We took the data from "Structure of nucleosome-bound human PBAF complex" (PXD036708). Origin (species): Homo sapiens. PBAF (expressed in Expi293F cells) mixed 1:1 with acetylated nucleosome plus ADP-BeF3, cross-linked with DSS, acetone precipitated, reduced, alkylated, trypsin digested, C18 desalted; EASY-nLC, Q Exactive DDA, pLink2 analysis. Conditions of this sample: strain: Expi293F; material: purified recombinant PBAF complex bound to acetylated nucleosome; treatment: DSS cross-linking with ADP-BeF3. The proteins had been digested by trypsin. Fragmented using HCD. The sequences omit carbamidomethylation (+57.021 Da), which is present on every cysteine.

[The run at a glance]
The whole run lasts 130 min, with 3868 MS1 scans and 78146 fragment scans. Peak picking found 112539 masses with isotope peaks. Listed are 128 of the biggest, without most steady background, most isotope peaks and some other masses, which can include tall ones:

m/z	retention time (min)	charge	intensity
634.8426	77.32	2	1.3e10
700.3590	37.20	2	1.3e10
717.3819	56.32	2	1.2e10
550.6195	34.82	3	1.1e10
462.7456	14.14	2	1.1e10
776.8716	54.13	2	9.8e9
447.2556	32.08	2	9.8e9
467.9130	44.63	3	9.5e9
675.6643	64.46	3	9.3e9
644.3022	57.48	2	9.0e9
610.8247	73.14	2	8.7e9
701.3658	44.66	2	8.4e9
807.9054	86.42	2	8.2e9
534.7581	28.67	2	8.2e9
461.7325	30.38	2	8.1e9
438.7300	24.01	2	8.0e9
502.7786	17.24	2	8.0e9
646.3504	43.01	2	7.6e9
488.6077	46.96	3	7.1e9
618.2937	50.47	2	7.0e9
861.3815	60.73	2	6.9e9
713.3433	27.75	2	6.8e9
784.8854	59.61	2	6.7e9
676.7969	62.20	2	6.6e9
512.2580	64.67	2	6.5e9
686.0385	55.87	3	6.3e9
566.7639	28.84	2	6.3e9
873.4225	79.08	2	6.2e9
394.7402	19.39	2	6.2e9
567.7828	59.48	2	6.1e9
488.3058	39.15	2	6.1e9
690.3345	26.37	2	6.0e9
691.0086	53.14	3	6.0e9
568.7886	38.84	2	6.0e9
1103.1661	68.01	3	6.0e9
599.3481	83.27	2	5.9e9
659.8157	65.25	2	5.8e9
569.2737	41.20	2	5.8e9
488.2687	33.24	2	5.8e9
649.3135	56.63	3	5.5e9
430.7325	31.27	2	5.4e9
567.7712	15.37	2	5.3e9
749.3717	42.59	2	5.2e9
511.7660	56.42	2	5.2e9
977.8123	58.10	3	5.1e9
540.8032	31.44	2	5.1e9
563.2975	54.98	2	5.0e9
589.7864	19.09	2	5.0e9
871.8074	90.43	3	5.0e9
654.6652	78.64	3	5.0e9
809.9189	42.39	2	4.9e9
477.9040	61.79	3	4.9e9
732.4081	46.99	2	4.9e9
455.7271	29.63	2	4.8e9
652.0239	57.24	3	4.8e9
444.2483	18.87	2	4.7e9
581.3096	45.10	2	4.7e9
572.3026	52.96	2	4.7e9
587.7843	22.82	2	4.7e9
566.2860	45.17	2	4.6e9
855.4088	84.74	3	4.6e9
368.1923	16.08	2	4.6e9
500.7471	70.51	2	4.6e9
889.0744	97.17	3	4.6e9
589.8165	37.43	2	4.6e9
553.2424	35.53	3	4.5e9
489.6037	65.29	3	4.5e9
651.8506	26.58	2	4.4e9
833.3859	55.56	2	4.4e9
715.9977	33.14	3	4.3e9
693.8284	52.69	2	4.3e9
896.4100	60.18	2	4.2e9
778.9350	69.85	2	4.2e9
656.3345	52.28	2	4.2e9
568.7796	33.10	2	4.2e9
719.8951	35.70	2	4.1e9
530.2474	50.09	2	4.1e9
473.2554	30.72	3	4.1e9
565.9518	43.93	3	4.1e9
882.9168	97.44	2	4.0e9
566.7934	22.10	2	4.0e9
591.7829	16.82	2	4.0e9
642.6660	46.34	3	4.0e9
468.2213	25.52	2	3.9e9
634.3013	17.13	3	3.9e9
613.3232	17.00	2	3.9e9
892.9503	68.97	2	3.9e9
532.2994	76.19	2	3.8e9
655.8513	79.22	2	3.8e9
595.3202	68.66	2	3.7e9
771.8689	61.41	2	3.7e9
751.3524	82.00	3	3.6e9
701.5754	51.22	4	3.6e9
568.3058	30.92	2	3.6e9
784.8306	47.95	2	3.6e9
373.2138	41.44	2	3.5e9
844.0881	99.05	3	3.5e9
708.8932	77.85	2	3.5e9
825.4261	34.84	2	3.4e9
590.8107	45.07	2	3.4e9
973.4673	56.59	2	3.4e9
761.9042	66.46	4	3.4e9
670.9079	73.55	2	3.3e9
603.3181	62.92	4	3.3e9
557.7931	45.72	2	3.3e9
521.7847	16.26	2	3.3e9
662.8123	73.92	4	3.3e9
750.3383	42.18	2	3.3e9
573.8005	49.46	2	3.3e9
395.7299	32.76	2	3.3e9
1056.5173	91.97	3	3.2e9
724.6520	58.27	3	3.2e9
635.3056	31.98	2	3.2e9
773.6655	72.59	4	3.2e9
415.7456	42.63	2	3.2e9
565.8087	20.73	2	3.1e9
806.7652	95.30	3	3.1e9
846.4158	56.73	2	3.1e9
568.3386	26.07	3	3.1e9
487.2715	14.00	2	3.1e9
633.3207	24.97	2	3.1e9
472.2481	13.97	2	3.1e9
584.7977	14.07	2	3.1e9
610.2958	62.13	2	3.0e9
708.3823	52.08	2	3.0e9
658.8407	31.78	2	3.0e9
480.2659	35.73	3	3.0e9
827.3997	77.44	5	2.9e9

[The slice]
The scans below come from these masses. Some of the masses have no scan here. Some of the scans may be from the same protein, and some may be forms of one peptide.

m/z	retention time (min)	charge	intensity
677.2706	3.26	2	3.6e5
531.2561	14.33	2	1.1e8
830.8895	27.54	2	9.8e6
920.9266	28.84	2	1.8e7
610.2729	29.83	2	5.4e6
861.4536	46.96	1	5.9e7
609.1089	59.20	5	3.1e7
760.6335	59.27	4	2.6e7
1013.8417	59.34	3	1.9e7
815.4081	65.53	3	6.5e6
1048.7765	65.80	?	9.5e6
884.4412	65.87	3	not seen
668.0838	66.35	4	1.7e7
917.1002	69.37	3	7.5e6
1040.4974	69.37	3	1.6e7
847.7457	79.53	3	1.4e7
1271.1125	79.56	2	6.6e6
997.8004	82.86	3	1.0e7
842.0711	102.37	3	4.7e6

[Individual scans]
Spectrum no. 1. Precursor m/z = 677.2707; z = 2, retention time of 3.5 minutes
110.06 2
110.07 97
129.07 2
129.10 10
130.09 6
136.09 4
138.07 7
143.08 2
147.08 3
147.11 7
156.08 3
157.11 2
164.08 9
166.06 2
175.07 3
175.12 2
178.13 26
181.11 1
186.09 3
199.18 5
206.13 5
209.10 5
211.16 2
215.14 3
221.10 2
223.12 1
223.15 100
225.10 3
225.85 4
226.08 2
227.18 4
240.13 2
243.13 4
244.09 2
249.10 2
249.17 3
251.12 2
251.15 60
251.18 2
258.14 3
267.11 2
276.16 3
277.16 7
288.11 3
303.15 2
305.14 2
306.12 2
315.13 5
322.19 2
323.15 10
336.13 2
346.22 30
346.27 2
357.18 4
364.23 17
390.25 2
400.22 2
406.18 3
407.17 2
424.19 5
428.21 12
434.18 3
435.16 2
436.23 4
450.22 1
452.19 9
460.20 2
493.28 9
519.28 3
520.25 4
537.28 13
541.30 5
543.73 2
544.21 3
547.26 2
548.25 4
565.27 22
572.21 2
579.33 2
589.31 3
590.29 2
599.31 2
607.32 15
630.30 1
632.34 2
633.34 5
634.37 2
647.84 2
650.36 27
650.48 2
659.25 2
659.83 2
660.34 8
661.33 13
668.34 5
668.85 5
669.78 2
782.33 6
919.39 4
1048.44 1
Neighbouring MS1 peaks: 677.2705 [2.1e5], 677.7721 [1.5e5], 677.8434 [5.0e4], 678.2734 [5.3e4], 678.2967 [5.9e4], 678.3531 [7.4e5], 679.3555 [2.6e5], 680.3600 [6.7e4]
Peptide call: SSMEHSMNSSEK - 85%; else another sequence or form - 15%
Explained peaks: 147.11: y1, 276.16: y2, 450.22: y4, 782.33: y7, 919.39: y8, 460.20: y8++, 1048.44: y9, 175.07: b2, 306.12: b3, 435.16: b4, 572.21: b5, 659.25: b6, 129.10: y1-H2O, 130.09: y1-NH3, 258.14: y2-H2O, 288.11: b3-H2O, 147.08: a2, 544.21: a5, 110.07: immonium H

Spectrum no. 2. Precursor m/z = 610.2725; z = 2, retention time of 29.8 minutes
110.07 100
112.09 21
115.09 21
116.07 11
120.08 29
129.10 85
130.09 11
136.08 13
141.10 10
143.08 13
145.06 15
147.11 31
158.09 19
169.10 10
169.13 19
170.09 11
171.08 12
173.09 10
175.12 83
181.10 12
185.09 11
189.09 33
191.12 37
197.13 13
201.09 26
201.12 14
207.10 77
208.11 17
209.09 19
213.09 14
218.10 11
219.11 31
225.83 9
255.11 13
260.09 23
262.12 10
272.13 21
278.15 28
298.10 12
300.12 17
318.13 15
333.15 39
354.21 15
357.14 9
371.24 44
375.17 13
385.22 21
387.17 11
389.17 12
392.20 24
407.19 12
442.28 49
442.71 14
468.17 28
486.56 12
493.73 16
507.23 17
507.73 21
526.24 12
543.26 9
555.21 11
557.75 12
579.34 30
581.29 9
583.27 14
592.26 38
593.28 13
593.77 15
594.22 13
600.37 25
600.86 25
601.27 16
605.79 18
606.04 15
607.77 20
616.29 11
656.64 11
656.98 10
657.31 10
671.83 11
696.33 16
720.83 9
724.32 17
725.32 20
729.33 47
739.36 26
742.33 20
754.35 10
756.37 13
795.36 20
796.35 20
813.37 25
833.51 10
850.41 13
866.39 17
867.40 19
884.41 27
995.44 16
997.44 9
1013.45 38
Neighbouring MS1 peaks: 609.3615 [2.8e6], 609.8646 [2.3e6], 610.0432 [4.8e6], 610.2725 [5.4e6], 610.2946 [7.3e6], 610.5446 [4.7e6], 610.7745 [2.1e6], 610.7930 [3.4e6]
Peptide call: QPSGDSGLAAETS - 90%
Explained peaks: 207.10: y2, 742.33: b8, 813.37: b9, 884.41: b10, 1013.45: b11, 189.09: y2-H2O, 318.13: y3-H2O, 389.17: y4-H2O, 208.11: b2-H2O, 209.09: b2-NH3, 468.17: b5-NH3, 724.32: b8-H2O, 795.36: b9-H2O, 796.35: b9-NH3, 866.39: b10-H2O, 995.44: b11-H2O, 601.27: parent-H2O++, 260.09: int(SGD), 867.40: b10-H2O iso1

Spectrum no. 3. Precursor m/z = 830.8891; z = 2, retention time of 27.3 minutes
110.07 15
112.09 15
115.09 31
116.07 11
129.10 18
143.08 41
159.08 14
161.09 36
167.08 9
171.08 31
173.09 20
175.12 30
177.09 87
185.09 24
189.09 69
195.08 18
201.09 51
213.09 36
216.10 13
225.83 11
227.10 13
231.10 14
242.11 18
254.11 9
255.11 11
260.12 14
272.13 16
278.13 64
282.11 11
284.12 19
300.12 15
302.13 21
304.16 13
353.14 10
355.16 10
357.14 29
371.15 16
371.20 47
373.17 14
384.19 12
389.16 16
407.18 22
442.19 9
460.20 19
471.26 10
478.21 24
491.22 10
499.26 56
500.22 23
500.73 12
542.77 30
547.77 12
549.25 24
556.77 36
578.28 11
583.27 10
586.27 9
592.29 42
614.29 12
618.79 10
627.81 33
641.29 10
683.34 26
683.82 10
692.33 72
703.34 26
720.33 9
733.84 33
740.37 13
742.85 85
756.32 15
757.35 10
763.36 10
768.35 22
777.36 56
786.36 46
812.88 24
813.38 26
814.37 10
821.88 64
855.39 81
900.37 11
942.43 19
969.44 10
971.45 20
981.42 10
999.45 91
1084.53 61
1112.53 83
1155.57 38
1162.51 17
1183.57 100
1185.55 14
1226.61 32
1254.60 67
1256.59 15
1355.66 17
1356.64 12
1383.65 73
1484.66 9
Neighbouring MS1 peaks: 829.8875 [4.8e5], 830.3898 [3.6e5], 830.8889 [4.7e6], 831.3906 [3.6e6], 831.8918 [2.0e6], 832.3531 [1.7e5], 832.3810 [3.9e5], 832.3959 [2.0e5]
Peptide call: VDRQPSGDSGLAAETSA - 99%
Explained peaks: 177.09: y2, 278.13: y3, 407.18: y4, 478.21: y5, 549.25: y6, 1162.51: y13, 371.20: b3, 499.26: b4, 683.34: b6, 740.37: b7, 855.39: b8, 942.43: b9, 999.45: b10, 500.22: b10++, 1112.53: b11, 556.77: b11++, 1183.57: b12, 592.29: b12++, 1254.60: b13, 627.81: b13++, 1383.65: b14, 692.33: b14++, 742.85: b15++, 786.36: b16++, 159.08: y2-H2O, 260.12: y3-H2O, 389.16: y4-H2O, 460.20: y5-H2O, 491.22: b10-H2O++, 547.77: b11-H2O++, 683.82: b14-NH3++, 733.84: b15-H2O++, 777.36: b16-H2O++, 971.45: a10, 1084.53: a11, 1155.57: a12, 1226.61: a13, 1355.66: a14, 821.88: parent-H2O++, 115.09: int(AA-CO), 143.08: int(AA), 161.09: int(TS-CO), 167.08: int(PS-H2O), 171.08: int(TS-H2O), 173.09: int(AE-CO), 185.09: int(PS), 189.09: int(TS), 201.09: int(AE), 213.09: int(ET-H2O), 231.10: int(ET), 242.11: int(PSG), 284.12: int(AET-H2O), 302.13: int(AET), 357.14: int(PSGD), 373.17: int(DSGL), 112.09: immonium R-NH3

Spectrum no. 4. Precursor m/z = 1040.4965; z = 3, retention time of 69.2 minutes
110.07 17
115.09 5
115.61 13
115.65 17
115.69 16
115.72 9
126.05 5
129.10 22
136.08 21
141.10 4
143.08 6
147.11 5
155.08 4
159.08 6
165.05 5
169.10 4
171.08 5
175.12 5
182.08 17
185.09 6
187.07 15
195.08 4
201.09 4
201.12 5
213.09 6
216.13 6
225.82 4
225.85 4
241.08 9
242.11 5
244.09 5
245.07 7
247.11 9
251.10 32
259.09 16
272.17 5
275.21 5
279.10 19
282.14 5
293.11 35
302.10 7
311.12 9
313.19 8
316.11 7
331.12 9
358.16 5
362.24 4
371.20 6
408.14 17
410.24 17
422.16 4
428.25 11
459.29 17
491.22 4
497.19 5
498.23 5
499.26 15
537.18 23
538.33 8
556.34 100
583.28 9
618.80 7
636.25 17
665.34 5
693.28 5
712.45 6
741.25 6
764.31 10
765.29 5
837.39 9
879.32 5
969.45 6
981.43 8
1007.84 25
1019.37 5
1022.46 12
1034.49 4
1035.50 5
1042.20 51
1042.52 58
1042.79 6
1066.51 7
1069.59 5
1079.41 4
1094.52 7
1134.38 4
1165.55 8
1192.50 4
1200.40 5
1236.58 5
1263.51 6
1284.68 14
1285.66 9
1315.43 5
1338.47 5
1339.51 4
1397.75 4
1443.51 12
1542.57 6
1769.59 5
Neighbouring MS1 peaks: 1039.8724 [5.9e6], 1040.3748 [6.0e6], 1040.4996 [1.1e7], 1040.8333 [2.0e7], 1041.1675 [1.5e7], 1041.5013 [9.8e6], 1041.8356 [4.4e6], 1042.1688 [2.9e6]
Peptide call: VDRQPS(ph)GDSGLAAETSAISQDLEGVPPSKK - 80%; else VDRQPSGDS(ph)GLAAETSAISQDLEGVPPSKK - 15%
Explained peaks under the best match: 147.11: y1, 275.21: y2, 362.24: y3, 459.29: y4, 556.34: y5, 1069.59: y10, 1284.68: y12, 1397.75: y13, 371.20: b3, 499.26: b4, 1079.41: b10, 1192.50: b11, 129.10: y1-H2O, 538.33: y5-H2O, 665.34: b6-H3PO4, 837.39: b8-H3PO4, 981.43: b10-H3PO4, 491.22: b10-H3PO4++, 1094.52: b11-H3PO4, 1165.55: b12-H3PO4, 583.28: b12-H3PO4++, 618.80: b13-H3PO4++, 1007.84: parent-H3PO4+++, 1034.49: parent-H2O+++, 282.14: int(PPS), 313.19: int(PSK), 331.12: int(SQD), 358.16: int(DLE), 410.24: int(PPSK)

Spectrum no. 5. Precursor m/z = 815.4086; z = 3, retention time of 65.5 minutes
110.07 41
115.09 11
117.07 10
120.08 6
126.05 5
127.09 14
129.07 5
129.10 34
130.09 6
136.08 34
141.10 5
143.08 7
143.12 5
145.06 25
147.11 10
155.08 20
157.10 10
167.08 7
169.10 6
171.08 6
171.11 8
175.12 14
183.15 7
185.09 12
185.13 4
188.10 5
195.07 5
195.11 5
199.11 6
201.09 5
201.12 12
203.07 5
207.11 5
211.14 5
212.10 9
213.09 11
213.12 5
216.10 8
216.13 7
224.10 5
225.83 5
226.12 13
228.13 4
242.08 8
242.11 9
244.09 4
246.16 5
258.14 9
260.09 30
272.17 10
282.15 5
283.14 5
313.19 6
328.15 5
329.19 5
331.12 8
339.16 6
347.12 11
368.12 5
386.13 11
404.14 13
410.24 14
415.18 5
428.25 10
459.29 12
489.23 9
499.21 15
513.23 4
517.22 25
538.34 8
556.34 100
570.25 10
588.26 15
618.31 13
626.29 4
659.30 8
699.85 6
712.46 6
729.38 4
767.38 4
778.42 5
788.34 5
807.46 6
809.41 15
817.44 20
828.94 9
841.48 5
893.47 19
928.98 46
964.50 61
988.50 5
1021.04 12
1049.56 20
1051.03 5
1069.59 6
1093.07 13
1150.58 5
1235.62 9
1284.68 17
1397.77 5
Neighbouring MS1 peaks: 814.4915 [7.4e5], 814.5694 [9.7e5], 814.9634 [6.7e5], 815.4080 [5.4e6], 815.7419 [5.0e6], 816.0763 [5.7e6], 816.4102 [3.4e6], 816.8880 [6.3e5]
Peptide call: SGDSGLAAETSAISQDLEGVPPSKK - 99%
Explained peaks: 147.11: y1, 459.29: y4, 556.34: y5, 841.48: y8, 1069.59: y10, 1284.68: y12, 1397.77: y13, 778.42: y15++, 828.94: y16++, 893.47: y17++, 928.98: y18++, 964.50: y19++, 1021.04: y20++, 1049.56: y21++, 1093.07: y22++, 1150.58: y23++, 145.06: b2, 260.09: b3, 347.12: b4, 404.14: b5, 517.22: b6, 588.26: b7, 659.30: b8, 788.34: b9, 129.10: y1-H2O, 130.09: y1-NH3, 538.34: y5-H2O, 242.08: b3-H2O, 386.13: b5-H2O, 499.21: b6-H2O, 570.25: b7-H2O, 117.07: a2, 489.23: a6, 809.41: parent-H2O+++, 115.09: int(AA-CO), 143.08: int(AA), 143.12: int(GL-CO), 157.10: int(GV), 167.08: int(PS-H2O), 171.11: int(GL), 185.09: int(PS), 185.13: int(LA), 188.10: int(SQ-CO), 195.11: int(PP), 201.09: int(AE), 201.12: int(IS), 203.07: int(DS), 216.10: int(SQ), 216.13: int(SK), 244.09: int(QD), 258.14: int(SGL), 282.15: int(PPS), 313.19: int(PSK), 331.12: int(SQD), 410.24: int(PPSK), 415.18: int(DLEG)

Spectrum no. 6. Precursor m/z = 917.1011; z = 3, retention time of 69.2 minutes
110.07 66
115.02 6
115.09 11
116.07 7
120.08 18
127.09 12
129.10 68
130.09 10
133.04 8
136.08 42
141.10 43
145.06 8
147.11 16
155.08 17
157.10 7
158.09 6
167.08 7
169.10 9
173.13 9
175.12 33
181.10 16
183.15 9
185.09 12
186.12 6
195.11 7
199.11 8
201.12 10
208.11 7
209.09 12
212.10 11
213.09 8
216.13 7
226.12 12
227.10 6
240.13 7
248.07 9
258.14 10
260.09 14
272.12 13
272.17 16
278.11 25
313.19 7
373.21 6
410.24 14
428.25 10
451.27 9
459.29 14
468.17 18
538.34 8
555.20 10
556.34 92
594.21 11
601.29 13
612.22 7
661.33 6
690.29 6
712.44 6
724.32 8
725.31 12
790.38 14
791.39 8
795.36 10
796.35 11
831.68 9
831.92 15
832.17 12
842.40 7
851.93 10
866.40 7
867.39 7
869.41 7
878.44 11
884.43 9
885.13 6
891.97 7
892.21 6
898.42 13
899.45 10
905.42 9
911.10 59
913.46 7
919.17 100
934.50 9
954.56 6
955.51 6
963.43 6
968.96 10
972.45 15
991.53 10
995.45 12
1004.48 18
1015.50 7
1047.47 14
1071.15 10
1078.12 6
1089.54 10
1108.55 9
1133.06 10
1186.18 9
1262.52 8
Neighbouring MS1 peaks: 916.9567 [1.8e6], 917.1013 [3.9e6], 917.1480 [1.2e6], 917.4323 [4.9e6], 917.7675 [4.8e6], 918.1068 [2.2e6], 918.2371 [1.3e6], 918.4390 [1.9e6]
Relative to scan 5, this peptide measures about 305.08 Da heavier. Shared peaks include that scan's y1, y4 and y5.
Peptide call: QPSGDSGLAAETSAIS(ph)QDLEGVPPSKK - 65%; else QPSGDSGLAAETS(ph)AISQDLEGVPPSKK - 20%; else another sequence or form - 15%
Explained peaks under the best match: 147.11: y1, 459.29: y4, 556.34: y5, 954.56: y9, 968.96: y18++, 1004.48: y19++, 1089.54: y21++, 1133.06: y22++, 226.12: b2, 129.10: y1-H2O, 130.09: y1-NH3, 538.34: y5-H2O, 208.11: b2-H2O, 209.09: b2-NH3, 468.17: b5-NH3, 555.20: b6-NH3, 612.22: b7-NH3, 724.32: b8-H2O, 725.31: b8-NH3, 795.36: b9-H2O, 796.35: b9-NH3, 866.40: b10-H2O, 995.45: b11-H2O, 884.43: parent-H3PO4+++, 911.10: parent-H2O+++, 240.13: int(SGL-H2O), 258.14: int(SGL), 260.09: int(SGD), 272.12: int(AAE), 313.19: int(PSK), 410.24: int(PPSK)

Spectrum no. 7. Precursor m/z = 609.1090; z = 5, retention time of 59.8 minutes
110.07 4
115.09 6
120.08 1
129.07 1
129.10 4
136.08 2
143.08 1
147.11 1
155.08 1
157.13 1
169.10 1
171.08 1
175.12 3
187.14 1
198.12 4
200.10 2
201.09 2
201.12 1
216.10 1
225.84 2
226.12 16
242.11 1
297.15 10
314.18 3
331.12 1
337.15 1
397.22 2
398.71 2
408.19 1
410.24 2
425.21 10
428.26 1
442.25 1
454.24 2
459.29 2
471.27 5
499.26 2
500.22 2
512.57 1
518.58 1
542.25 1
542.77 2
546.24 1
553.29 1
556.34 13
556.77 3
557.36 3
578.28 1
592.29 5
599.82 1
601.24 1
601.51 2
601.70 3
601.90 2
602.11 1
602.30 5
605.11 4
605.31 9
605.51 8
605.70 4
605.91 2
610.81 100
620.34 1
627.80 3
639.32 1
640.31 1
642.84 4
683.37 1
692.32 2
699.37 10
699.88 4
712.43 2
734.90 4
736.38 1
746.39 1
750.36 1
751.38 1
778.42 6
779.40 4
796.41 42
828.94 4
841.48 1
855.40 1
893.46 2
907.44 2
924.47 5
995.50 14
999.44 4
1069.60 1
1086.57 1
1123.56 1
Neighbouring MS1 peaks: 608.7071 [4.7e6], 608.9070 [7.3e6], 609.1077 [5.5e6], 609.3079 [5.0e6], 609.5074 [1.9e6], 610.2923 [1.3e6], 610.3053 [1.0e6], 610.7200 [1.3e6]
Peptide call: VDRQPSGDSGLAAETSAISQDLEGVPPSKK via the M+2 peak - 99%
Explained peaks: 147.11: y1, 459.29: y4, 556.34: y5, 712.43: y7, 841.48: y8, 1069.60: y10, 642.84: y12++, 734.90: y14++, 778.42: y15++, 828.94: y16++, 893.46: y17++, 499.26: b4, 855.40: b8, 999.44: b10, 500.22: b10++, 556.77: b11++, 592.29: b12++, 627.80: b13++, 692.32: b14++, 129.10: y1-H2O, 471.27: a4, 605.11: parent-H2O^5, 605.31: parent-NH3^5, 605.51: parent-NH3^5 iso1, 605.70: parent-NH3^5 iso2, 605.91: parent-NH3^5 iso3

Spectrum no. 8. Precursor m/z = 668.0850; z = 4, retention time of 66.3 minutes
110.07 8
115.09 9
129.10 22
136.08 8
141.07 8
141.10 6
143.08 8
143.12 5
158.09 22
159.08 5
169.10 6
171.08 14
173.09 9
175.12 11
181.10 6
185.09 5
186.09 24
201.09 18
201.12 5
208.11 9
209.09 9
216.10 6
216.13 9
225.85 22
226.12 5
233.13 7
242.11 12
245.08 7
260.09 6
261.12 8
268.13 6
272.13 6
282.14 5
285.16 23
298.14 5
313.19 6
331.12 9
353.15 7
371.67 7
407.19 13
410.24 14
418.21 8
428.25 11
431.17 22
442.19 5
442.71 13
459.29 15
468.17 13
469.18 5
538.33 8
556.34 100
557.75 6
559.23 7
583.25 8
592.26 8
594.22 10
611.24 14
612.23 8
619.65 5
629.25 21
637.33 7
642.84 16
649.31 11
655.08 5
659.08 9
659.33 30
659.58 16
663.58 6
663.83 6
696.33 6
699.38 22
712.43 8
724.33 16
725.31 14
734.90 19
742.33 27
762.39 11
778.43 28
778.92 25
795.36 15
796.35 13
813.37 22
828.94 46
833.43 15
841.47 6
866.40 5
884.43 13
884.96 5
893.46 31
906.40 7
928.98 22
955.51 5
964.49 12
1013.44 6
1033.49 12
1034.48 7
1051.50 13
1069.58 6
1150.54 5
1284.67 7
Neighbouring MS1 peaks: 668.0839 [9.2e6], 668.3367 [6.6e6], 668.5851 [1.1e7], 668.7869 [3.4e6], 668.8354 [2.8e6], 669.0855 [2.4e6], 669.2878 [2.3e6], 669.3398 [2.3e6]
Compared with scan 5, the neutral mass is about 225.11 Da heavier. The peaks in common include scan 5's y8, y10, y12, y15++, y16++, y17++, y18++ and y19++. Shifted by that mass: that scan's b5 to 629.25 (b7 here), b6 to 742.33 (b8 here), b7 to 813.37 (b9 here), b9 to 1013.44 (b11 here).
Peptide call: QPSGDSGLAAETSAISQDLEGVPPSKK - 99%
Explained peaks: 459.29: y4, 556.34: y5, 712.43: y7, 841.47: y8, 1069.58: y10, 1284.67: y12, 642.84: y12++, 699.38: y13++, 734.90: y14++, 778.43: y15++, 828.94: y16++, 893.46: y17++, 928.98: y18++, 619.65: y18+++, 964.49: y19++, 226.12: b2, 629.25: b7, 742.33: b8, 813.37: b9, 1013.44: b11, 129.10: y1-H2O, 538.33: y5-H2O, 208.11: b2-H2O, 209.09: b2-NH3, 353.15: b4-NH3, 468.17: b5-NH3, 611.24: b7-H2O, 724.33: b8-H2O, 725.31: b8-NH3, 795.36: b9-H2O, 796.35: b9-NH3, 866.40: b10-H2O, 285.16: a3, 663.58: parent-H2O++++, 663.83: parent-NH3++++, 115.09: int(AA-CO), 141.07: int(SA-H2O), 143.08: int(AA), 159.08: int(SA), 173.09: int(AE-CO), 185.09: int(PS), 201.09: int(AE), 201.12: int(IS), 216.10: int(SQ), 216.13: int(SK), 242.11: int(PSG), 260.09: int(SGD), 282.14: int(PPS), 313.19: int(PSK), 331.12: int(SQD), 410.24: int(PPSK)

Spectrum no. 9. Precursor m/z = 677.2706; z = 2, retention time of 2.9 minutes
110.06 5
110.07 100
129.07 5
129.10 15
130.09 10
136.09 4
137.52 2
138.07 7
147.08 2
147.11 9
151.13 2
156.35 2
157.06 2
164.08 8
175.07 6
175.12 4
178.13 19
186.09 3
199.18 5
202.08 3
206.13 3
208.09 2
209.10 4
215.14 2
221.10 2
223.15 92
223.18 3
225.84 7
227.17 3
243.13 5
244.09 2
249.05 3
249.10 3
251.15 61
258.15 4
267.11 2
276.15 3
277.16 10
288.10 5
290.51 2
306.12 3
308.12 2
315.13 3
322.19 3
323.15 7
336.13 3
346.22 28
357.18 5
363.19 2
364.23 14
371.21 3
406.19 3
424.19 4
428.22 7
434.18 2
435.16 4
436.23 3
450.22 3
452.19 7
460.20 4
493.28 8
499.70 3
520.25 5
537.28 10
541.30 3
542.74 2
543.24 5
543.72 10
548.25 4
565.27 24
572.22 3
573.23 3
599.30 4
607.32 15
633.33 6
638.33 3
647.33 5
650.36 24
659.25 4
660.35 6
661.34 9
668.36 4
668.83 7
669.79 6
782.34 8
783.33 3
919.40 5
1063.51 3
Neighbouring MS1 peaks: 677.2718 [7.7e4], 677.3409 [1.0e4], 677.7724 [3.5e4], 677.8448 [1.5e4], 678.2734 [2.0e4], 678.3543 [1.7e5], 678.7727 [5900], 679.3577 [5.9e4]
Same precursor as scan 1. The peaks in common include that scan's b5, b6, y1, y2, y4, y7, y8 and y8++.
Peptide call: SSMEHSMNSSEK - 98%
Explained peaks: 147.11: y1, 276.15: y2, 363.19: y3, 450.22: y4, 782.34: y7, 919.40: y8, 460.20: y8++, 175.07: b2, 306.12: b3, 435.16: b4, 572.22: b5, 659.25: b6, 129.10: y1-H2O, 130.09: y1-NH3, 258.15: y2-H2O, 157.06: b2-H2O, 288.10: b3-H2O, 147.08: a2, 110.07: immonium H

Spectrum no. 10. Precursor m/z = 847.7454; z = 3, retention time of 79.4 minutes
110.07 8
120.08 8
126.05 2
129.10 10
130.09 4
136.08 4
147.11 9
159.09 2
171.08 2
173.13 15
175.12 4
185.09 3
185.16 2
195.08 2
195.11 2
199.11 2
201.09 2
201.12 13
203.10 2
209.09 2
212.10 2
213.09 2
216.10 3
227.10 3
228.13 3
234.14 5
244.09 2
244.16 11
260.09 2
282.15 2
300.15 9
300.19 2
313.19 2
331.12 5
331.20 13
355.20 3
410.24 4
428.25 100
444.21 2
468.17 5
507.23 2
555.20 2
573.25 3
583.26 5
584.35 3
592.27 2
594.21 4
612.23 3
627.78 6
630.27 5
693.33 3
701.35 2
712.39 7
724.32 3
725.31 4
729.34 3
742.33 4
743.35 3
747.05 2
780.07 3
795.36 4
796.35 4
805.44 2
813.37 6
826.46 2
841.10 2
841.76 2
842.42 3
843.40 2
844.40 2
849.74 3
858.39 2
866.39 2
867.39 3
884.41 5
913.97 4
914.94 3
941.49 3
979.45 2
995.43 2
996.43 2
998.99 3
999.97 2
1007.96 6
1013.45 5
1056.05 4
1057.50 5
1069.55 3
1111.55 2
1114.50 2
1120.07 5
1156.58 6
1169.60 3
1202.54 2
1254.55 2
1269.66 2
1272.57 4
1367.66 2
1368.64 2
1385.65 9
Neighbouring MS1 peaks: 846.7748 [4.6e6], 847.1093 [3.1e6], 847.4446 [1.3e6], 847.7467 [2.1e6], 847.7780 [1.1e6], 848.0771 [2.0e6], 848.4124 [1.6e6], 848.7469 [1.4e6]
Against scan 8, the neutral mass is about 128.10 Da lighter. Recurring here: scan 8's b8, b9 and b11. Shifted by that mass: scan 8's y4 to 331.20 (y3 here), y5 to 428.25 (y4 here), y10 to 941.49 (y9 here), y12 to 1156.58 (y11 here).
Peptide call: QPSGDSGLAAETSAISQDLEGVPPSK - 99%
Explained peaks: 147.11: y1, 234.14: y2, 331.20: y3, 428.25: y4, 826.46: y8, 941.49: y9, 1069.55: y10, 1156.58: y11, 1269.66: y12, 742.33: b8, 813.37: b9, 884.41: b10, 1013.45: b11, 1114.50: b12, 1272.57: b14, 1385.65: b15, 129.10: y1-H2O, 130.09: y1-NH3, 313.19: y3-H2O, 410.24: y4-H2O, 209.09: b2-NH3, 468.17: b5-NH3, 555.20: b6-NH3, 612.23: b7-NH3, 724.32: b8-H2O, 725.31: b8-NH3, 795.36: b9-H2O, 796.35: b9-NH3, 866.39: b10-H2O, 867.39: b10-NH3, 995.43: b11-H2O, 996.43: b11-NH3, 1254.55: b14-H2O, 173.13: int(IS-CO), 185.09: int(PS), 195.11: int(PP), 201.09: int(AE), 201.12: int(IS), 216.10: int(SQ), 260.09: int(SGD), 282.15: int(PPS), 300.15: int(LEG), 331.12: int(SQD), 444.21: int(ISQD)

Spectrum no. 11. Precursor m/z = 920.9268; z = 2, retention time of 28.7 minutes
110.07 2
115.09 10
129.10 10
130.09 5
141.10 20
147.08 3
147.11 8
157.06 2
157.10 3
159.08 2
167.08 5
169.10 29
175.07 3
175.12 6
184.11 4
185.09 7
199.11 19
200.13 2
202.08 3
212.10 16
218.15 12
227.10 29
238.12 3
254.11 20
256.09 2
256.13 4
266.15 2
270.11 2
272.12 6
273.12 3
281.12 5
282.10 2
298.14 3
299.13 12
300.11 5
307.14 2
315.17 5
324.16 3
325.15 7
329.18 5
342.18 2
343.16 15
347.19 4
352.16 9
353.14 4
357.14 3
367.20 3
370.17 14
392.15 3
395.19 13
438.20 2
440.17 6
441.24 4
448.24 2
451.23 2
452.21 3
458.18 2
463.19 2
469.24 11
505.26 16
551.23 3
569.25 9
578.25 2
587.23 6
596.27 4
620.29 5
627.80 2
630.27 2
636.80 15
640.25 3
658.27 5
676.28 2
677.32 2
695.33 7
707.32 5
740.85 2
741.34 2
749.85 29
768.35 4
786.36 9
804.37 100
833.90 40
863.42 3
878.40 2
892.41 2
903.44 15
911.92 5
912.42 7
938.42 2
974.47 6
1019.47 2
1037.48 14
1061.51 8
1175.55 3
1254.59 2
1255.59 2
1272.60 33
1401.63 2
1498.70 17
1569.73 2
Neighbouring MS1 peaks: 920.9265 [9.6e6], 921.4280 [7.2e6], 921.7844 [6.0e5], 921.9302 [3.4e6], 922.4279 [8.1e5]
Peptide call: SSPAPEPNSAVPSDGTEAK - 99%
Explained peaks: 147.11: y1, 218.15: y2, 347.19: y3, 448.24: y4, 505.26: y5, 620.29: y6, 707.32: y7, 804.37: y8, 903.44: y9, 974.47: y10, 1061.51: y11, 1175.55: y12, 1272.60: y13, 636.80: y13++, 1401.63: y14, 1498.70: y15, 749.85: y15++, 1569.73: y16, 833.90: y17++, 175.07: b2, 272.12: b3, 343.16: b4, 938.42: b10, 1037.48: b11, 129.10: y1-H2O, 130.09: y1-NH3, 329.18: y3-H2O, 786.36: y8-H2O, 1254.59: y13-H2O, 627.80: y13-H2O++, 740.85: y15-H2O++, 741.34: y15-NH3++, 157.06: b2-H2O, 254.11: b3-H2O, 325.15: b4-H2O, 1019.47: b11-H2O, 147.08: a2, 315.17: a4, 911.92: parent-H2O++, 912.42: parent-NH3++, 141.10: int(PA-CO), 157.10: int(SP-CO), 159.08: int(SA), 167.08: int(SP-H2O), 169.10: int(PA), 184.11: int(PN-CO), 185.09: int(SP), 199.11: int(PE-CO), 202.08: int(NS), 212.10: int(PN), 227.10: int(PE), 238.12: int(SPA-H2O), 256.13: int(SPA), 266.15: int(PAP), 273.12: int(NSA), 281.12: int(PNS-H2O), 298.14: int(APE), 299.13: int(PNS), 357.14: int(PSDG), 370.17: int(PNSA), 395.19: int(PAPE), 438.20: int(PEPN), 458.18: int(PSDGT), 469.24: int(PNSAV), 587.23: int(PSDGTE), 596.27: int(PEPNSA), 1255.59: y13-H2O iso1

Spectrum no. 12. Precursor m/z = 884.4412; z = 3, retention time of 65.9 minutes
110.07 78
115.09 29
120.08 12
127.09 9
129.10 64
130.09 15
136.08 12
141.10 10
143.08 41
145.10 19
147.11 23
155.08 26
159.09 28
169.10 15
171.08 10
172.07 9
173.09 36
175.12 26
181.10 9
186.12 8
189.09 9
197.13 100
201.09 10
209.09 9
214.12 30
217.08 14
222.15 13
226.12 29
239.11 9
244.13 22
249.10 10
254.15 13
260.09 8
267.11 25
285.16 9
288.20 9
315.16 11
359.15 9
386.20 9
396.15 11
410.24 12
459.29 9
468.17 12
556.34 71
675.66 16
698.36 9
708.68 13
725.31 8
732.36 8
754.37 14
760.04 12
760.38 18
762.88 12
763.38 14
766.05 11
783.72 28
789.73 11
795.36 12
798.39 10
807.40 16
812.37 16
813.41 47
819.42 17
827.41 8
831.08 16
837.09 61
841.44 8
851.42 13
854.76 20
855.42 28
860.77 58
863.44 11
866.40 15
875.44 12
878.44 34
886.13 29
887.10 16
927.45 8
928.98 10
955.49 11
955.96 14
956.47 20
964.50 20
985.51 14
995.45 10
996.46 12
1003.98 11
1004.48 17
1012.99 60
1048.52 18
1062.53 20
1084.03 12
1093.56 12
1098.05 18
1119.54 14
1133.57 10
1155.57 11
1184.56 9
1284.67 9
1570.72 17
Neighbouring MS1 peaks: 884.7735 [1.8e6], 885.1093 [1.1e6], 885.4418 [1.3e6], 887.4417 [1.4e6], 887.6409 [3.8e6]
Peptide call: QPSGDSGLAAET(-h2o)SAISQDLEGVPPSKK - 10%; else QPSGDSGLAAETS(-h2o)AISQDLEGVPPSKK - 10%; else QPSGDS(-h2o)GLAAETSAISQDLEGVPPSKK - 5%; else QPSGDSGLAAE(-h2o)TSAISQDLEGVPPSKK - 5%; else another sequence or form - 70%
Explained peaks under the best match: 147.11: y1, 459.29: y4, 556.34: y5, 1284.67: y12, 955.49: y19++, 226.12: b2, 129.10: y1-H2O, 130.09: y1-NH3, 209.09: b2-NH3, 468.17: b5-NH3, 725.31: b8-NH3, 795.36: b9-H2O, 866.40: b10-H2O, 995.45: b11-H2O, 285.16: a3, 878.44: parent-H2O+++, 996.46: b11-H2O iso1

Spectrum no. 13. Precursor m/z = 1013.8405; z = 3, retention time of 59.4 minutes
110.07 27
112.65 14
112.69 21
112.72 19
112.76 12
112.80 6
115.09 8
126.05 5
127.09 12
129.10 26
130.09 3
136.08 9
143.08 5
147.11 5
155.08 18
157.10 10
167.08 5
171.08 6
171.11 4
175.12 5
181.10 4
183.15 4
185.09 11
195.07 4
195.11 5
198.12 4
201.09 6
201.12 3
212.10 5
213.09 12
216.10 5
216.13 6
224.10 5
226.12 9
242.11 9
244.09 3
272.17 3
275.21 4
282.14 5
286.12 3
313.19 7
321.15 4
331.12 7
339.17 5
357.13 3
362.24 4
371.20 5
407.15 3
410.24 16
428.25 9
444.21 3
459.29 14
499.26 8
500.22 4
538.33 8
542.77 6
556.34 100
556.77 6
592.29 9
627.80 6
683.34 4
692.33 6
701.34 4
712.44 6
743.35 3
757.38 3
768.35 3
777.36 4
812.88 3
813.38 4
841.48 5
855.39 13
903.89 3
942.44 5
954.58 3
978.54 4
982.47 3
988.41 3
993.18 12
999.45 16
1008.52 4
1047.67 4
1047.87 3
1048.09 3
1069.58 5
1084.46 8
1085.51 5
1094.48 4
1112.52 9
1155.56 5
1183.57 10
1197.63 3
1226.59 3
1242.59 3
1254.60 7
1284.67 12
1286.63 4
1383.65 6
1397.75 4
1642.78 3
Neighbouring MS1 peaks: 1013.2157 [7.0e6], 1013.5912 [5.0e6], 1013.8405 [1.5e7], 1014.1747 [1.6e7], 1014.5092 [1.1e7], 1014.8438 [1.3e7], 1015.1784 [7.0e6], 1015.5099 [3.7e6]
Against scan 8, this peptide measures about 370.19 Da heavier. Recurring here: that scan's y4, y5, y8, y10 and y12. Moved by the same mass: scan 8's b7 to 999.45 (b10 here), b8 to 1112.52 (b11 here), b9 to 1183.57 (b12 here), b11 to 1383.65 (b14 here).
Peptide call: VDRQPSGDSGLAAETSAISQDLEGVPPSKK - 99%
Explained peaks: 147.11: y1, 275.21: y2, 362.24: y3, 459.29: y4, 556.34: y5, 841.48: y8, 1069.58: y10, 1197.63: y11, 1284.67: y12, 1397.75: y13, 371.20: b3, 499.26: b4, 683.34: b6, 855.39: b8, 999.45: b10, 500.22: b10++, 1112.52: b11, 556.77: b11++, 1183.57: b12, 592.29: b12++, 1254.60: b13, 627.80: b13++, 1383.65: b14, 692.33: b14++, 1642.78: b17, 1242.59: b25++, 129.10: y1-H2O, 130.09: y1-NH3, 538.33: y5-H2O, 777.36: b16-H2O++, 812.88: b17-H2O++, 813.38: b17-NH3++, 1155.56: b23-H2O++, 115.09: int(AA-CO), 143.08: int(AA), 157.10: int(GV), 167.08: int(PS-H2O), 171.11: int(GL), 185.09: int(PS), 195.11: int(PP), 198.12: int(QP-CO), 201.09: int(AE), 201.12: int(IS), 216.10: int(SQ), 216.13: int(SK), 224.10: int(PSG-H2O), 226.12: int(QP), 242.11: int(PSG), 244.09: int(QD), 282.14: int(PPS), 313.19: int(PSK), 331.12: int(SQD), 410.24: int(PPSK), 444.21: int(ISQD)

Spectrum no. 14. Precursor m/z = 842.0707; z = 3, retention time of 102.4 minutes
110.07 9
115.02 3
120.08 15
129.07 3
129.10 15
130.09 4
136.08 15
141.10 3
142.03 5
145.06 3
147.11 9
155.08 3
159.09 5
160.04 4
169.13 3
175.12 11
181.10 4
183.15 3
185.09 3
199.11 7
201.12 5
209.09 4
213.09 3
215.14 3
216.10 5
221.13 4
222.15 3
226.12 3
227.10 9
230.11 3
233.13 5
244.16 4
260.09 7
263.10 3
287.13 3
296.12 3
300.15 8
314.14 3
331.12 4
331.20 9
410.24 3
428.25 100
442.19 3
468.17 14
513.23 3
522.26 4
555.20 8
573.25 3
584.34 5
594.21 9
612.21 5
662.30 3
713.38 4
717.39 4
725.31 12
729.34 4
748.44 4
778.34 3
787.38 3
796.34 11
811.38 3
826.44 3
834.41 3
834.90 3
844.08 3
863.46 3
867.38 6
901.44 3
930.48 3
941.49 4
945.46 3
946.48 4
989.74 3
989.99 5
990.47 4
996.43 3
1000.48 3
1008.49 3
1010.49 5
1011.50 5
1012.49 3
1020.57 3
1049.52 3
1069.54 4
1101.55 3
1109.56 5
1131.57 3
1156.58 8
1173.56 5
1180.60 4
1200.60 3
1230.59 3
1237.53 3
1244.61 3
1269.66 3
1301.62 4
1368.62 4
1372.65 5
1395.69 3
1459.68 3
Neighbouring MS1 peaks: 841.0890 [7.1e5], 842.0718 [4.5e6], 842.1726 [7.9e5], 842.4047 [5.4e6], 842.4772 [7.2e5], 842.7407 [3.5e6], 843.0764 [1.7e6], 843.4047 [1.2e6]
Compared with scan 10, this peptide measures about 17.02 Da lighter. The peaks in common include scan 10's y1, y3, y4, y9, y10, y11 and y12. Shifted by that mass: scan 10's b8 to 725.31, b9 to 796.34, b10 to 867.38, b11 to 996.43, b15 to 1368.62.
Peptide call: (pyro)-QPSGDSGLAAETSAISQDLEGVPPSK - 99%
Explained peaks: 147.11: y1, 331.20: y3, 428.25: y4, 584.34: y6, 713.38: y7, 941.49: y9, 1069.54: y10, 1156.58: y11, 1269.66: y12, 209.09: b2, 296.12: b3, 468.17: b5, 555.20: b6, 612.21: b7, 725.31: b8, 796.34: b9, 867.38: b10, 996.43: b11, 1368.62: b15, 129.10: y1-H2O, 130.09: y1-NH3, 410.24: y4-H2O, 594.21: b7-H2O, 778.34: b9-H2O, 1237.53: b14-H2O, 181.10: a2, 145.06: int(SG), 185.09: int(PS), 201.12: int(IS), 216.10: int(SQ), 260.09: int(SGD), 300.15: int(LEG), 331.12: int(SQD)

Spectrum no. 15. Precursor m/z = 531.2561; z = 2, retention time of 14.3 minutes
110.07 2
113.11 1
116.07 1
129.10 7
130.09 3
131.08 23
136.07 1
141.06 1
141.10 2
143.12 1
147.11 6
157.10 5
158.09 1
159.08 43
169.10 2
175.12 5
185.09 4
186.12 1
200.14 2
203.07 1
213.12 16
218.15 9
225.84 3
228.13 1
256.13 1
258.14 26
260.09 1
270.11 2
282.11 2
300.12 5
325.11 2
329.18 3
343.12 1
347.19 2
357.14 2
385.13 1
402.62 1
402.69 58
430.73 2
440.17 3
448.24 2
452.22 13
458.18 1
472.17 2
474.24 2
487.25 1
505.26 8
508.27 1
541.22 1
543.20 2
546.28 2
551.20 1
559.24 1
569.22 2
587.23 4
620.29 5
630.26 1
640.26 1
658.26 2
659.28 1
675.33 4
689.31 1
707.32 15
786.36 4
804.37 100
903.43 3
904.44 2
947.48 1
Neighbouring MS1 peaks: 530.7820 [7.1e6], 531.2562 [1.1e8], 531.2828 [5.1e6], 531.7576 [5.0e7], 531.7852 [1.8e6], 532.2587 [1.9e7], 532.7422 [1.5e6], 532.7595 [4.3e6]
Relative to scan 11, the neutral mass is about 779.34 Da lighter. Shared peaks include scan 11's y1, y2, y3, y4, y5, y6, y7 and y8. Moved by the same mass: that scan's b10 to 159.08 (b2 here), b11 to 258.14 (b3 here).
Peptide call: SAVPSDGTEAK - 99%
Explained peaks: 147.11: y1, 218.15: y2, 347.19: y3, 448.24: y4, 505.26: y5, 620.29: y6, 707.32: y7, 804.37: y8, 402.69: y8++, 452.22: y9++, 159.08: b2, 258.14: b3, 129.10: y1-H2O, 130.09: y1-NH3, 200.14: y2-H2O, 329.18: y3-H2O, 487.25: y5-H2O, 689.31: y7-H2O, 786.36: y8-H2O, 141.06: b2-H2O, 131.08: a2, 157.10: int(PS-CO), 185.09: int(PS), 203.07: int(SD), 260.09: int(SDG), 282.11: int(PSD-H2O), 300.12: int(PSD), 357.14: int(PSDG), 458.18: int(PSDGT), 587.23: int(PSDGTE)

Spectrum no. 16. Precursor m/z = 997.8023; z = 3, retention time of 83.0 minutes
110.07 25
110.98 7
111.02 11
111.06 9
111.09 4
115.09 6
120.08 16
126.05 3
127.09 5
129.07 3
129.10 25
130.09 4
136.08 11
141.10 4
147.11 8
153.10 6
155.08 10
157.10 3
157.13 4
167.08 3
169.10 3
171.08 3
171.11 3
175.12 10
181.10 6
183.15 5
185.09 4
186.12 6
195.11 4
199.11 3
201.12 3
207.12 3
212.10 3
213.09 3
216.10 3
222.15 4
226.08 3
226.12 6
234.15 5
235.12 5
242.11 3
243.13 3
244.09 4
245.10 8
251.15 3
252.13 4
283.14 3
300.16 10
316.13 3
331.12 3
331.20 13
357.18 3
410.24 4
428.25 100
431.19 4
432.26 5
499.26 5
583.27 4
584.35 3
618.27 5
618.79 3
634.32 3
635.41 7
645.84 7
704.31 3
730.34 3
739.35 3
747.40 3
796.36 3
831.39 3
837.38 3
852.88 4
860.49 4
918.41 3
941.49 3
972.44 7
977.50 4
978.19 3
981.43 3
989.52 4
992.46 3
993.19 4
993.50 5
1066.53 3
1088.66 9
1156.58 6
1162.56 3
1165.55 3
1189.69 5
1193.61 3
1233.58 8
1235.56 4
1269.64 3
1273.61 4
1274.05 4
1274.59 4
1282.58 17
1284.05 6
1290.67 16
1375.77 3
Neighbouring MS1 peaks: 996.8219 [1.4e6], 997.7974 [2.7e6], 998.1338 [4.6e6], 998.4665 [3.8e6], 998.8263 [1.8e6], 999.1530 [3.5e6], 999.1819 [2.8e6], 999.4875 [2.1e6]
Against scan 10, the neutral mass is about 450.17 Da heavier. The peaks in common include that scan's y1, y2, y3, y4, y9 and y11.
Peptide call: VDRQPS(ph)GDSGLAAETSAISQDLEGVPPSK - 55%; else VDRQPSGDS(ph)GLAAETSAISQDLEGVPPSK - 20%; else VDRQPSGDSGLAAETS(ph)AISQDLEGVPPSK - 10%; else another sequence or form - 15%
Explained peaks under the best match: 147.11: y1, 234.15: y2, 331.20: y3, 428.25: y4, 941.49: y9, 1156.58: y11, 499.26: b4, 918.41: b18++, 1282.58: b25++, 129.10: y1-H2O, 130.09: y1-NH3, 157.10: y3-H2O++, 410.24: y4-H2O, 837.38: b8-H3PO4, 981.43: b10-H3PO4, 1165.55: b12-H3PO4, 1233.58: b25-H3PO4++, 1274.05: b25-NH3++, 300.16: int(LEG), 331.12: int(SQD), 357.18: int(QDL)

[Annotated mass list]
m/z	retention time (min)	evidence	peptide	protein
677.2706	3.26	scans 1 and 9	SSMEHSMNSSEK	BCL7A
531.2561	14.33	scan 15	SAVPSDGTEAK	BCL7A
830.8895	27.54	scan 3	VDRQPSGDSGLAAETSA	BCL7A
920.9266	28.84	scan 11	SSPAPEPNSAVPSDGTEAK	BCL7A
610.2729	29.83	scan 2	QPSGDSGLAAETS	BCL7A
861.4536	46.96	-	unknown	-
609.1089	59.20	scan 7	VDRQPSGDSGLAAETSAISQDLEGVPPSKK via the M+2 peak	BCL7A
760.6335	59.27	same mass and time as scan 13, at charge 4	VDRQPSGDSGLAAETSAISQDLEGVPPSKK	BCL7A
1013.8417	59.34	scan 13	VDRQPSGDSGLAAETSAISQDLEGVPPSKK	BCL7A
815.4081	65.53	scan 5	SGDSGLAAETSAISQDLEGVPPSKK	BCL7A
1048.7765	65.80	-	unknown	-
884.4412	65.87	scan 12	QPSGDSGLAAET(-h2o)SAISQDLEGVPPSKK (only a guess)	BCL7A, if the peptide is right
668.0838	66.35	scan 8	QPSGDSGLAAETSAISQDLEGVPPSKK	BCL7A
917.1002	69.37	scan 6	QPSGDSGLAAETSAIS(ph)QDLEGVPPSKK (site uncertain)	BCL7A
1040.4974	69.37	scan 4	VDRQPS(ph)GDSGLAAETSAISQDLEGVPPSKK (site uncertain)	BCL7A
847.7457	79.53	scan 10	QPSGDSGLAAETSAISQDLEGVPPSK	BCL7A
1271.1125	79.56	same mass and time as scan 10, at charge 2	QPSGDSGLAAETSAISQDLEGVPPSK	BCL7A
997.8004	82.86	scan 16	VDRQPS(ph)GDSGLAAETSAISQDLEGVPPSK (site uncertain)	BCL7A
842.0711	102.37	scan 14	(pyro)-QPSGDSGLAAETSAISQDLEGVPPSK	BCL7A

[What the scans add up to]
- Scans 1, 2, 3, 4, 5, 6, 7, 8, 9, 10, 11, 13, 14, 15 and 16: 10 peptides of B-cell CLL/lymphoma 7 protein family member A (BCL7A, Q4VC05). These scans cover residues 113-131 and 156-197 of its 210 residues. Scan 12 may belong here too.